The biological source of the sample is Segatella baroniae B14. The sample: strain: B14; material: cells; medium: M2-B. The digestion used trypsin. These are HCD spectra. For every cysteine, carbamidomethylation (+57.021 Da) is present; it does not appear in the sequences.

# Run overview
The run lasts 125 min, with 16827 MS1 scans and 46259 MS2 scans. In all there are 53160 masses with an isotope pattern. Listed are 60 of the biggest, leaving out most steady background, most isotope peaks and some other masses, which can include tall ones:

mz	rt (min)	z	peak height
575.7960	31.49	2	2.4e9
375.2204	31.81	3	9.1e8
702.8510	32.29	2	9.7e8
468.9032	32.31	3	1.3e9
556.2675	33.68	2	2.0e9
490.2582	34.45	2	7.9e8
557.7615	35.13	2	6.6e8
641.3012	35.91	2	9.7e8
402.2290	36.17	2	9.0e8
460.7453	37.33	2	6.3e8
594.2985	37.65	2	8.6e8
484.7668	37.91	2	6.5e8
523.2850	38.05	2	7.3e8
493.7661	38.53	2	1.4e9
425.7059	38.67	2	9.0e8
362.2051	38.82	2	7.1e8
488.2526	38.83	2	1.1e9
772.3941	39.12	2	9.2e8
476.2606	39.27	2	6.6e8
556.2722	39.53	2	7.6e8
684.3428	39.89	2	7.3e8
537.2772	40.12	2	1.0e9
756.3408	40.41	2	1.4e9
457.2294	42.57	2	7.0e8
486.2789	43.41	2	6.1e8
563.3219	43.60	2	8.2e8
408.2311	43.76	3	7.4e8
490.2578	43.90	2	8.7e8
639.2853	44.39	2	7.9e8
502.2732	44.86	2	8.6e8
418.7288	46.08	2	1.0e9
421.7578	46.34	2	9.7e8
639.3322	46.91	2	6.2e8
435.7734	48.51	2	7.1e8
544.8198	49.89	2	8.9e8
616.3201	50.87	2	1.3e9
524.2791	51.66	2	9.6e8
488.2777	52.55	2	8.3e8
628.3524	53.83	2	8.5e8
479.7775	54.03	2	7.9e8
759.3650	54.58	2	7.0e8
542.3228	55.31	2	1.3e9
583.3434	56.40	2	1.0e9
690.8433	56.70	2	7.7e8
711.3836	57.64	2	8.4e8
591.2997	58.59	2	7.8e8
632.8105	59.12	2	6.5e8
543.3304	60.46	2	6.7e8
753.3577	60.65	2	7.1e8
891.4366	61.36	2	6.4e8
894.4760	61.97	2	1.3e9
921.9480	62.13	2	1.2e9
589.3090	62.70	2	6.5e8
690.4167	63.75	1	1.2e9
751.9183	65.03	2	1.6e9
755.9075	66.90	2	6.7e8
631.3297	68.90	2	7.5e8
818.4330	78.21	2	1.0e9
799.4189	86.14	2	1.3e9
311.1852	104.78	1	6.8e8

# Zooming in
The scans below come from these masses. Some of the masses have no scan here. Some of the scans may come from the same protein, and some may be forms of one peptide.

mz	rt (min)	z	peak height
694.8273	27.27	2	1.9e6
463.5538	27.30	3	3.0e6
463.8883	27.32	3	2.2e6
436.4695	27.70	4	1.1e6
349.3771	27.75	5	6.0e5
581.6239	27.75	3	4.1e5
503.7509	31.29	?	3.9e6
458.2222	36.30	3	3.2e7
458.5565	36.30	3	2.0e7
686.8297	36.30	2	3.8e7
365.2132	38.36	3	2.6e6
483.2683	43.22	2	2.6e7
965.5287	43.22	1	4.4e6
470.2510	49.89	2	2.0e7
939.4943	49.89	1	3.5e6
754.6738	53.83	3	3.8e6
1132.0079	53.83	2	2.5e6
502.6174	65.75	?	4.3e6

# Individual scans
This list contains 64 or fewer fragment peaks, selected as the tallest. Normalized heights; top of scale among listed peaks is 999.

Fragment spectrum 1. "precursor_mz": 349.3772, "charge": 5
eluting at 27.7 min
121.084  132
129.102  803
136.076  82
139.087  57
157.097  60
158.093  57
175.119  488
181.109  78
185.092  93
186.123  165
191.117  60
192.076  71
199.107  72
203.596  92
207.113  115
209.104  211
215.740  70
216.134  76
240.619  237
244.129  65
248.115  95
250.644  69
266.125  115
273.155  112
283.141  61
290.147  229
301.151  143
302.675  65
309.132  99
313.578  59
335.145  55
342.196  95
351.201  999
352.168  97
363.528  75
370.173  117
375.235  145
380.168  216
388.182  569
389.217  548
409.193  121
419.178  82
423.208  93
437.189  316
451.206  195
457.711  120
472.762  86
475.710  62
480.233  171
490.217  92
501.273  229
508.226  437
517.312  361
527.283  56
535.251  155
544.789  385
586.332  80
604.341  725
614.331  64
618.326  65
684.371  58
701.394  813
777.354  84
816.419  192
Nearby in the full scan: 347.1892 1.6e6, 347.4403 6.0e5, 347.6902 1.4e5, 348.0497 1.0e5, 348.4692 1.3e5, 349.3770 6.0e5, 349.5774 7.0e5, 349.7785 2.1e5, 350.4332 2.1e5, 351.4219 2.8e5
Marked peaks: y1 = 175.119; y2 = 290.147; y3 = 389.217; y4 = 517.312; y5 = 604.341; y5^2 = 302.675; y6 = 701.394; y6^2 = 351.201; y7 = 816.419; y8^2 = 472.762; y9^2 = 501.273; y10^2 = 544.789; y10^3 = 363.528; y11^2 = 618.326; b3 = 266.125; b5 = 380.168; b6 = 437.189; b7 = 508.226; y1-NH3 = 158.093; y4-NH3^2 = 250.644; y5-H2O = 586.332; y6-NH3 = 684.371; y6-H2O^2 = 342.196; b3-H2O = 248.115; b6-H2O = 419.178; b7-H2O = 490.217; a6 = 409.193; a7 = 480.233; internal PS-CO = 157.097; internal AH-CO = 181.109; internal PS = 185.092; internal GK = 186.123; internal AH = 209.104; internal SK = 216.134; internal KD = 244.129; internal SGK = 273.155; internal GKD = 301.151; internal HGGG = 309.132; internal SGKD = 388.182; internal PSKVD = 527.283
Ranked matches:
1) GAHGGGAFSGKDPSKVDR (high, 99%)
Protein: S-adenosylmethionine synthase (metK, D8DT36, Segatella baroniae)

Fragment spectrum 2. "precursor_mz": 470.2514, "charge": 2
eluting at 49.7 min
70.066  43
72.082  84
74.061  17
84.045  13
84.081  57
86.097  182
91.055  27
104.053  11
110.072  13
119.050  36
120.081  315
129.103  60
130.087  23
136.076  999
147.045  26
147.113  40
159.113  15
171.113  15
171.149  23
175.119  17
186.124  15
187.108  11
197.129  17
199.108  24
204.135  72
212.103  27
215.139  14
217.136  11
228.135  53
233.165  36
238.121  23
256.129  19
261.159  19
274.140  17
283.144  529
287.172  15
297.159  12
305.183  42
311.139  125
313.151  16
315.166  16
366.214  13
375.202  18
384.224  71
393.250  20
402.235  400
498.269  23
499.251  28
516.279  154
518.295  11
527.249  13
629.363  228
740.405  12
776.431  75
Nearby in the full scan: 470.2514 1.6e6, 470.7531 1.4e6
Marked peaks: y1 = 147.113; y2 = 204.135; y3 = 305.183; y4 = 402.235; y5 = 516.279; y6 = 629.363; y7 = 776.431; b2 = 311.139; y1-H2O = 129.103; y1-NH3 = 130.087; y2-H2O = 186.124; y2-NH3 = 187.108; y3-H2O = 287.172; y4-H2O = 384.224; y5-H2O = 498.269; y5-NH3 = 499.251; a2 = 283.144; internal PT-CO = 171.113; internal PT = 199.108; internal NP = 212.103; internal IN = 228.135; internal FI-CO = 233.165; internal PTG-H2O = 238.121; internal PTG = 256.129; internal FI = 261.159; internal NPT = 313.151; internal FIN = 375.202; imm(P) = 70.066; imm(T) = 74.061; imm(K-NH3) = 84.081; imm(L/I) = 86.097; imm(F) = 120.081; imm(Y) = 136.076
Ranked matches:
1) YFINPTGK (high, 99%)
Protein: S-adenosylmethionine synthase (metK, D8DT36, Segatella baroniae)

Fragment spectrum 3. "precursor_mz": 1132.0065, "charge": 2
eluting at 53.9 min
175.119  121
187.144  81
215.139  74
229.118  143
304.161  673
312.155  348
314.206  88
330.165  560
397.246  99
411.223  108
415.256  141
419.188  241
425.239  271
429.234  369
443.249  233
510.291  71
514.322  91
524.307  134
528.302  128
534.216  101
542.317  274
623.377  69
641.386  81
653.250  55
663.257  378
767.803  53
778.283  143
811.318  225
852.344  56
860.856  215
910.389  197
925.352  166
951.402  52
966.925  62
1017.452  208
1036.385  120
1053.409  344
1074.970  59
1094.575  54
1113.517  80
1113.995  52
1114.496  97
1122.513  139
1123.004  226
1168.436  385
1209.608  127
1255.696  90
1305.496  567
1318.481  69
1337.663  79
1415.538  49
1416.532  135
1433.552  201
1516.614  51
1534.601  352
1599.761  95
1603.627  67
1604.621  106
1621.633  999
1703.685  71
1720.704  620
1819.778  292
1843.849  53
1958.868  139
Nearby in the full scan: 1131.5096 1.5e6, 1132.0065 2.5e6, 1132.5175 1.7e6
Marked peaks: y1 = 175.119; y2 = 304.161; y3 = 419.188; y4 = 534.216; y5 = 663.257; y6 = 778.283; y7 = 925.352; y8 = 1053.409; y9 = 1168.436; y10 = 1305.496; y10^2 = 653.250; y11 = 1433.552; y12 = 1534.601; y12^2 = 767.803; y13 = 1621.633; y13^2 = 811.318; y14 = 1720.704; y14^2 = 860.856; y15 = 1819.778; y15^2 = 910.389; y16^2 = 966.925; y17^2 = 1017.452; y18^2 = 1074.970; b2 = 229.118; b3 = 330.165; b4 = 443.249; b5 = 542.317; b6 = 641.386; b10 = 1094.575; b11 = 1209.608; b12 = 1337.663; b14 = 1599.761; b17 = 1958.868; y8-NH3 = 1036.385; y11-H2O = 1415.538; y11-NH3 = 1416.532; y13-H2O = 1603.627; y14-NH3 = 1703.685; y14-NH3^2 = 852.344; b3-H2O = 312.155; b4-H2O = 425.239; b5-H2O = 524.307; b6-H2O = 623.377; a4 = 415.256; a5 = 514.322; parent-H2O^2 = 1122.513; parent-NH3^2 = 1123.004; internal TI-CO = 187.144; internal TI = 215.139; internal TIV = 314.206; internal DTIV = 429.234; y13-H2O+i = 1604.621
Ranked matches:
1) IDTIVVSTQHDQFDEDDER at M+1 (high, 99%)
Protein: S-adenosylmethionine synthase (metK, D8DT36, Segatella baroniae)

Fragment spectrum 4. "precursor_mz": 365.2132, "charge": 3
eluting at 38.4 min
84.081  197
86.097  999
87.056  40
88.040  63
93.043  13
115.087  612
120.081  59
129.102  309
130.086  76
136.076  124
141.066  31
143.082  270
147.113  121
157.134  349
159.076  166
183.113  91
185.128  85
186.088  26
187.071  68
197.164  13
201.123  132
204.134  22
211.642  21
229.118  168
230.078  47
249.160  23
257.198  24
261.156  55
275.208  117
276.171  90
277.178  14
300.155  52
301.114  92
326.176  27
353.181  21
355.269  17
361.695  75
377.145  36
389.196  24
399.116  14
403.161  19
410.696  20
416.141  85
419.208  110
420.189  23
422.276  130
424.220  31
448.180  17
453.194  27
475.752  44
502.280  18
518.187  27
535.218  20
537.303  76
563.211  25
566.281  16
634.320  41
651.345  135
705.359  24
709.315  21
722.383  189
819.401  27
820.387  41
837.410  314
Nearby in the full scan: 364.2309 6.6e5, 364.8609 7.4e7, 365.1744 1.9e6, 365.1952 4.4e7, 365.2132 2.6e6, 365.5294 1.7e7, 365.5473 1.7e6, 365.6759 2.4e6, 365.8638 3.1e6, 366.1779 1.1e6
Marked peaks: y1 = 147.113; y2 = 204.134; y3 = 261.156; y4 = 424.220; b3 = 355.269; y1-H2O = 129.102; y1-NH3 = 130.086; imm(K-NH3) = 84.081; imm(L/I) = 86.097; imm(D) = 88.040; imm(Y) = 136.076
Ranked matches:
1) KIIVDTYGGK (high, 99%)
Protein: S-adenosylmethionine synthase (metK, D8DT36, Segatella baroniae)
Probably co-isolated: AALDANDFKK (3+, m/z 364.86): b2 = 143.082; y2 = 275.208; y3 = 422.276; y4 = 537.303; y5 = 651.345; y6 = 722.383; y7 = 837.410

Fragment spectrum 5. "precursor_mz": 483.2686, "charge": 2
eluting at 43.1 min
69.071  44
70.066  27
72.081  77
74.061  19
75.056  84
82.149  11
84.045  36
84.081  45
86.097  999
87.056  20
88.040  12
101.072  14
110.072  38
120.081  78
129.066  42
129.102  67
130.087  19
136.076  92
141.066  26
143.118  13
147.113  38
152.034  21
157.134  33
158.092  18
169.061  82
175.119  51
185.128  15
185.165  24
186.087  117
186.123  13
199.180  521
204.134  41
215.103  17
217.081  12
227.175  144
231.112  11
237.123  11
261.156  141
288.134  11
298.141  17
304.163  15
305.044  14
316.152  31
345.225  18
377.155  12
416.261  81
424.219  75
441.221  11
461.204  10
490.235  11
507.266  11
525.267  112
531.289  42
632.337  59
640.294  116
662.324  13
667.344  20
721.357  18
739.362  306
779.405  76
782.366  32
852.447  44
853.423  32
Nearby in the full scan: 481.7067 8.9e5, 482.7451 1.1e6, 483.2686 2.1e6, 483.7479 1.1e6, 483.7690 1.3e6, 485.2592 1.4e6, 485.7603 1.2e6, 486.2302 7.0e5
Compared with scan 4, the neutral mass is about 128.10 Da lighter. Shared peaks include that scan's y1, y2, y3 and y4. Shifted by that mass: that scan's b3 to 227.175 (b2 here).
Marked peaks: y1 = 147.113; y2 = 204.134; y3 = 261.156; y4 = 424.219; y5 = 525.267; y6 = 640.294; y7 = 739.362; y8 = 852.447; b2 = 227.175; y1-H2O = 129.102; y1-NH3 = 130.087; y2-H2O = 186.123; y7-H2O = 721.357; a2 = 199.180; internal VD = 215.103; internal DT = 217.081; internal VDT-H2O = 298.141; internal VDT = 316.152; imm(V) = 72.081; imm(T) = 74.061; imm(K-NH3) = 84.081; imm(L/I) = 86.097; imm(D) = 88.040; imm(Y) = 136.076
Ranked matches:
1) IIVDTYGGK (high, 99%)
Protein: S-adenosylmethionine synthase (metK, D8DT36, Segatella baroniae)
Probably co-isolated: GQFTDAGLR (2+, m/z 482.75): y1 = 175.119; b2 = 186.087; y3 = 345.225; y4 = 416.261; y5 = 531.289; y6 = 632.337; y7 = 779.405

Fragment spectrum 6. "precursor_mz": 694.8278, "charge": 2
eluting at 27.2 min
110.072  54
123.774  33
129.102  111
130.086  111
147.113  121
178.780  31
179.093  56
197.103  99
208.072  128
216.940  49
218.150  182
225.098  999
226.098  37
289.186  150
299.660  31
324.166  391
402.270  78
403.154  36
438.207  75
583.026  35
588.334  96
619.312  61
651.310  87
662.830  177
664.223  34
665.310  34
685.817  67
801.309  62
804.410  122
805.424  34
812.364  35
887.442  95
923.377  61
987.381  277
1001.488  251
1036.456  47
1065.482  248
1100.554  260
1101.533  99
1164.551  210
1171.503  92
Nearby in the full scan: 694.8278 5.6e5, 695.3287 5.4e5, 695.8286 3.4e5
Marked peaks: y1 = 147.113; y2 = 218.150; y3 = 289.186; y4 = 402.270; y6 = 588.334; y8 = 804.410; y10 = 1065.482; y11 = 1164.551; y12^2 = 651.310; b2 = 225.098; b3 = 324.166; b4 = 438.207; b9 = 987.381; b11 = 1171.503; y1-H2O = 129.102; y1-NH3 = 130.086; y9-CH4SO = 887.442; y10-CH4SO = 1001.488; y11-CH4SO = 1100.554; y12-CH4SO^2 = 619.312; b9-CH4SO = 923.377; a2 = 197.103; parent-CH4SO^2 = 662.830; parent-H2O^2 = 685.817; imm(H) = 110.072
Ranked matches:
1) SHVNM(+15.99)TDGEIAAK (high, 99%)
Protein: S-adenosylmethionine synthase (metK, D8DT36, Segatella baroniae)

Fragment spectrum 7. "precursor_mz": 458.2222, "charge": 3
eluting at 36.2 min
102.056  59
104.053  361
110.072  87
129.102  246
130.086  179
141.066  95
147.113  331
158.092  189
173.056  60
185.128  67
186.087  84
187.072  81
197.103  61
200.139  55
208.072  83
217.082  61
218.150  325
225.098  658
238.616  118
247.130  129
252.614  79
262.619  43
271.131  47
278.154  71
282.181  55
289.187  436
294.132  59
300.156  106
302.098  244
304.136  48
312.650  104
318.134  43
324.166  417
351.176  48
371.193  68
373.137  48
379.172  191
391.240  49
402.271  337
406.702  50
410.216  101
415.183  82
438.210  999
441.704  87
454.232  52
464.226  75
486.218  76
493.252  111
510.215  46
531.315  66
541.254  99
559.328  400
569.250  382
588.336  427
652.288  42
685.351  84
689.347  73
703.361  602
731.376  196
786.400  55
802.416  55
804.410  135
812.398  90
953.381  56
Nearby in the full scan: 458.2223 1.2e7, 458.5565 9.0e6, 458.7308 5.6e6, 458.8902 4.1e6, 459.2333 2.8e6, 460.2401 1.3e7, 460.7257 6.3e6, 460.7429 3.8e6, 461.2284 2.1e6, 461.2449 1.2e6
Relative to scan 6, this peptide measures about 16.00 Da lighter. Recurring here: that scan's b3, b4, y1, y2, y3, y4, y6 and y8.
Marked peaks: y1 = 147.113; y2 = 218.150; y3 = 289.187; y4 = 402.271; y5 = 531.315; y6 = 588.336; y7 = 703.361; y8 = 804.410; b2 = 225.098; b3 = 324.166; b4 = 438.210; b5 = 569.250; y1-H2O = 129.102; y1-NH3 = 130.086; y2-H2O = 200.139; y7-H2O = 685.351; y8-H2O = 786.400; b6-H2O = 652.288; b9-H2O = 953.381; a2 = 197.103; a4 = 410.216; a5 = 541.254; internal DG = 173.056; internal IA = 185.128; internal GE = 187.072; internal TD = 217.082; internal GEI = 300.156; internal DGE = 302.098; internal HVN = 351.176; internal GEIA = 371.193; internal DGEI = 415.183; imm(E) = 102.056; imm(M) = 104.053; imm(H) = 110.072
Ranked matches:
1) SHVNMTDGEIAAK (high, 99%)
Protein: S-adenosylmethionine synthase (metK, D8DT36, Segatella baroniae)
Probably co-isolated: NAGDPALMK (2+, m/z 458.73): b2 = 186.087; y2 = 278.154; y3 = 391.240; y5 = 559.328; y7 = 731.376; y8 = 802.416

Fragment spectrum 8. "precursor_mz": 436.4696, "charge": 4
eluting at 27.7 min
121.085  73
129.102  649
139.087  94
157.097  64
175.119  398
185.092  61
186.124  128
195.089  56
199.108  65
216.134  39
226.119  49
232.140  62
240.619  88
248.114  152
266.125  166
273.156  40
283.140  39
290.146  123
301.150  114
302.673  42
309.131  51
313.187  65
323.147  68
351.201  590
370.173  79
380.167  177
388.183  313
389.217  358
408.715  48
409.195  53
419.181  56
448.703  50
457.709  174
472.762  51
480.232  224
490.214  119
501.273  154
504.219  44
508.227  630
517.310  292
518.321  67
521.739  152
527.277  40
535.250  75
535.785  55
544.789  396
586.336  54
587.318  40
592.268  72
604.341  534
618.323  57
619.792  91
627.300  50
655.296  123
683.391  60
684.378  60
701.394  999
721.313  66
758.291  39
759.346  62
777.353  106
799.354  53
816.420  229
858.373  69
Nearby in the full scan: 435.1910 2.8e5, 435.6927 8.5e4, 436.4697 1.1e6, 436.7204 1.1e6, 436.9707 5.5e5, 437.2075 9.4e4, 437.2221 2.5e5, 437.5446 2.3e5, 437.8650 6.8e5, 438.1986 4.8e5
The same neutral mass as scan 1, at another charge and at about the same time. Recurring here: that scan's y5^2, y6, y6^2, y7, y8^2, y9^2, y10^2 and y11^2.
Marked peaks: y1 = 175.119; y2 = 290.146; y3 = 389.217; y4 = 517.310; y5 = 604.341; y5^2 = 302.673; y6 = 701.394; y6^2 = 351.201; y7 = 816.420; y7^2 = 408.715; y8^2 = 472.762; y9^2 = 501.273; y10^2 = 544.789; y11^2 = 618.323; b3 = 266.125; b4 = 323.147; b5 = 380.167; b7 = 508.227; b8 = 655.296; b10 = 799.354; b12^2 = 521.739; y5-H2O = 586.336; y5-NH3 = 587.318; y6-H2O = 683.391; y10-H2O^2 = 535.785; b3-H2O = 248.114; b6-H2O = 419.181; b7-H2O = 490.214; a7 = 480.232; a8 = 627.300; internal PS-CO = 157.097; internal PS = 185.092; internal GK = 186.124; internal HG = 195.089; internal SK = 216.134; internal SGK = 273.156; internal GKD = 301.150; internal HGGG = 309.131; internal PSK = 313.187; internal SGKD = 388.183
Ranked matches:
1) GAHGGGAFSGKDPSKVDR (high, 99%)
Protein: S-adenosylmethionine synthase (metK, D8DT36, Segatella baroniae)

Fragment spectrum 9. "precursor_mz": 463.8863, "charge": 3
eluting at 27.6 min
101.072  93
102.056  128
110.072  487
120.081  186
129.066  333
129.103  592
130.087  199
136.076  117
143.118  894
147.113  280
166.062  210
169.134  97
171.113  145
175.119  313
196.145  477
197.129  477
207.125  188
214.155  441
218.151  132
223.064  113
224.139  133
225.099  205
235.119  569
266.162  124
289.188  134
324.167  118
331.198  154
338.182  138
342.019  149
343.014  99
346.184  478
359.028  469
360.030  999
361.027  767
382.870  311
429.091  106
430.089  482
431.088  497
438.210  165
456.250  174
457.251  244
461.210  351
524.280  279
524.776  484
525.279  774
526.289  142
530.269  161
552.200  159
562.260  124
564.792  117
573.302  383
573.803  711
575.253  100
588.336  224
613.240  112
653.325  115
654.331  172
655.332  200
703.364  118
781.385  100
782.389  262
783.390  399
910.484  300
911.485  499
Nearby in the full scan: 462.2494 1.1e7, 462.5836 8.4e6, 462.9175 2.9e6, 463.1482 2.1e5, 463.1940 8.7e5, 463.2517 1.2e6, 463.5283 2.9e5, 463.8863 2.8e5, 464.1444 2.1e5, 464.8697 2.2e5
Marked peaks: y1 = 147.113; y2 = 218.151; y3 = 289.188; y5^2 = 266.162; y6 = 588.336; y7 = 703.364; b2 = 225.099; b3 = 324.167; b4 = 438.210; y1-H2O = 129.103; y1-NH3 = 130.087; imm(E) = 102.056; imm(H) = 110.072
Ranked matches:
1) SHVNM(+15.99)TDGEIAAK at M+1 (fairly high, 90%)
Protein: S-adenosylmethionine synthase (metK, D8DT36, Segatella baroniae)

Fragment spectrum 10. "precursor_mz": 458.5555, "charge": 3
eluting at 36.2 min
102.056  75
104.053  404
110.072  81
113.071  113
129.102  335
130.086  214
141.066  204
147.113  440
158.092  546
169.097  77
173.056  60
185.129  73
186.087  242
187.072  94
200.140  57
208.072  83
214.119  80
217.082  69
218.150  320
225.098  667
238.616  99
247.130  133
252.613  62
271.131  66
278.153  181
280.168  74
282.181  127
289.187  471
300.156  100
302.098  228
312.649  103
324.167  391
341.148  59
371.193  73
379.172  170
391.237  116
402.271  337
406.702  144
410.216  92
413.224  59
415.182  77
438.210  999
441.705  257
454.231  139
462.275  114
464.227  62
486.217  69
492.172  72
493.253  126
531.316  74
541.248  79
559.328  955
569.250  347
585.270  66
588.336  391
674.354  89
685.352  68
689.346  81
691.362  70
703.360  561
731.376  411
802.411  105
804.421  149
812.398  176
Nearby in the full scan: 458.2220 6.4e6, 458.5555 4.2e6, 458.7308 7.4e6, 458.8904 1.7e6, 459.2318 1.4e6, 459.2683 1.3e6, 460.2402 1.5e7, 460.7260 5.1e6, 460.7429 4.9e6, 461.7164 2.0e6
Marked peaks: y1 = 147.113; y2 = 218.150; y3 = 289.187; y4 = 402.271; y5 = 531.316; y6 = 588.336; y7 = 703.360; b2 = 225.098; b3 = 324.167; b4 = 438.210; b5 = 569.250; y1-H2O = 129.102; y1-NH3 = 130.086; y2-H2O = 200.140; y7-H2O = 685.352; a4 = 410.216; internal DG = 173.056; internal IA = 185.129; internal GE = 187.072; internal VN = 214.119; internal TD = 217.082; internal GEI = 300.156; internal DGE = 302.098; internal GEIA = 371.193; internal DGEI = 415.182; imm(E) = 102.056; imm(M) = 104.053; imm(H) = 110.072
Ranked matches:
1) SHVNMTDGEIAAK at M+1 (high, 99%)
Protein: S-adenosylmethionine synthase (metK, D8DT36, Segatella baroniae)

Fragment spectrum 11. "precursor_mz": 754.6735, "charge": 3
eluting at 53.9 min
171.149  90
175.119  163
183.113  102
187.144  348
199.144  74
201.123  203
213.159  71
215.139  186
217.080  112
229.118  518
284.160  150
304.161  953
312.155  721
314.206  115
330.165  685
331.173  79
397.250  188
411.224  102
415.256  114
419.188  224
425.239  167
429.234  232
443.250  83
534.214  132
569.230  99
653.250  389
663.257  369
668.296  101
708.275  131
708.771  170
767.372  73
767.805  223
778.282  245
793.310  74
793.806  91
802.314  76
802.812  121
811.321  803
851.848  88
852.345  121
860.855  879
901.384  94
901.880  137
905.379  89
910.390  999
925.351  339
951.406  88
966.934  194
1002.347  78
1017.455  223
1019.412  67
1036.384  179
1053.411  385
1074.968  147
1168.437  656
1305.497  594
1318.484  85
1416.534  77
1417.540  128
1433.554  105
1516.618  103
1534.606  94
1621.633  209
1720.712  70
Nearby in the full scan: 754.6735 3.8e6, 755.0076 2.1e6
Marked peaks: y1 = 175.119; y2 = 304.161; y3 = 419.188; y4 = 534.214; y5 = 663.257; y6 = 778.282; y7 = 925.351; y8 = 1053.411; y9 = 1168.437; y10 = 1305.497; y10^2 = 653.250; y11 = 1433.554; y12 = 1534.606; y12^2 = 767.805; y13 = 1621.633; y13^2 = 811.321; y14 = 1720.712; y14^2 = 860.855; y15^2 = 910.390; y16^2 = 966.934; y17^2 = 1017.455; y18^2 = 1074.968; b2 = 229.118; b3 = 330.165; b4 = 443.250; y8-NH3 = 1036.384; y11-NH3 = 1416.534; y11-H2O^2 = 708.275; y11-NH3^2 = 708.771; y13-H2O^2 = 802.314; y13-NH3^2 = 802.812; y14-H2O^2 = 851.848; y14-NH3^2 = 852.345; y15-H2O^2 = 901.384; y15-NH3^2 = 901.880; b3-H2O = 312.155; b4-H2O = 425.239; a2 = 201.123; a4 = 415.256; internal VV-CO = 171.149; internal TI-CO = 187.144; internal VV = 199.144; internal IV = 213.159; internal TI = 215.139; internal DT = 217.080; internal TIV = 314.206; internal DTIV = 429.234; y11-NH3+i = 1417.540
Ranked matches:
1) IDTIVVSTQHDQFDEDDER (high, 99%)
Protein: S-adenosylmethionine synthase (metK, D8DT36, Segatella baroniae)

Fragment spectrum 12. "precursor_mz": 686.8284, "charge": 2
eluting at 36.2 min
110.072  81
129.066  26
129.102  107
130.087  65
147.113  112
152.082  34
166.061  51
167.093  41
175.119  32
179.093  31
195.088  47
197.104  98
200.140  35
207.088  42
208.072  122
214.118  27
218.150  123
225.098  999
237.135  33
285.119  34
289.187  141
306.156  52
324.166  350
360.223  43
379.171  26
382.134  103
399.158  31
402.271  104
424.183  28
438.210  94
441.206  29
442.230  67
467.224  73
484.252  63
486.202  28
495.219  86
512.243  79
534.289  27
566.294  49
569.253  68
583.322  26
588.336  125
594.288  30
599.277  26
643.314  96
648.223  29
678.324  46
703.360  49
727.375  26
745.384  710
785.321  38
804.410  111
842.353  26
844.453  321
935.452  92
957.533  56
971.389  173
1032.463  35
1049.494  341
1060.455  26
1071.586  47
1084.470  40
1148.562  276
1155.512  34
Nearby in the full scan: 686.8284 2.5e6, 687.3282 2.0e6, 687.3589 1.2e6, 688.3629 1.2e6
The same neutral mass as scan 7, at another charge and at about the same time. Recurring here: that scan's b5, y1, y2, y3, y4, y6, y7 and y8.
Marked peaks: y1 = 147.113; y2 = 218.150; y3 = 289.187; y4 = 402.271; y6 = 588.336; y7 = 703.360; y8 = 804.410; y9 = 935.452; y10 = 1049.494; y11 = 1148.562; y12^2 = 643.314; b2 = 225.098; b3 = 324.166; b4 = 438.210; b5 = 569.253; b7 = 785.321; b8 = 842.353; b9 = 971.389; b9^2 = 486.202; b10 = 1084.470; b11 = 1155.512; y1-H2O = 129.102; y1-NH3 = 130.087; y2-H2O = 200.140; y10-NH3 = 1032.463; b2-H2O = 207.088; b3-H2O = 306.156; a2 = 197.104; parent-NH3^2 = 678.324; internal VN = 214.118; internal HV = 237.135; imm(H) = 110.072
Ranked matches:
1) SHVNMTDGEIAAK (high, 99%)
Protein: S-adenosylmethionine synthase (metK, D8DT36, Segatella baroniae)

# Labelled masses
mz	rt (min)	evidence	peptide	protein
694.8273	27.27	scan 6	SHVNM(+15.99)TDGEIAAK	metK
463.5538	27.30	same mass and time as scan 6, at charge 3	SHVNM(+15.99)TDGEIAAK	metK
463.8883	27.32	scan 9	SHVNM(+15.99)TDGEIAAK at M+1	metK
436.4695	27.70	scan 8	GAHGGGAFSGKDPSKVDR	metK
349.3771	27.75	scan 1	GAHGGGAFSGKDPSKVDR	metK
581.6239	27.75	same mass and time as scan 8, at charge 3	GAHGGGAFSGKDPSKVDR	metK
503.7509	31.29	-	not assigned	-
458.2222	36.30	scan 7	SHVNMTDGEIAAK	metK
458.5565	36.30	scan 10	SHVNMTDGEIAAK at M+1	metK
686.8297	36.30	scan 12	SHVNMTDGEIAAK	metK
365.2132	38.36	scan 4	KIIVDTYGGK	metK
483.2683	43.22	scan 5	IIVDTYGGK	metK
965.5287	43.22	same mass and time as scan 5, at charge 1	IIVDTYGGK	metK
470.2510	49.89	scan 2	YFINPTGK	metK
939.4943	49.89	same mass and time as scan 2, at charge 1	YFINPTGK	metK
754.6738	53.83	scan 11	IDTIVVSTQHDQFDEDDER	metK
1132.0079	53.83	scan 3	IDTIVVSTQHDQFDEDDER at M+1	metK
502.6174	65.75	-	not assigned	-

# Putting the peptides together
- Scans 1, 2, 3, 4, 5, 6, 7, 8, 9, 10, 11 and 12: 6 peptides of S-adenosylmethionine synthase (metK, D8DT36, Segatella baroniae). These scans cover residues 182-200, 235-242, 258-285 and 331-343 of its 418 residues.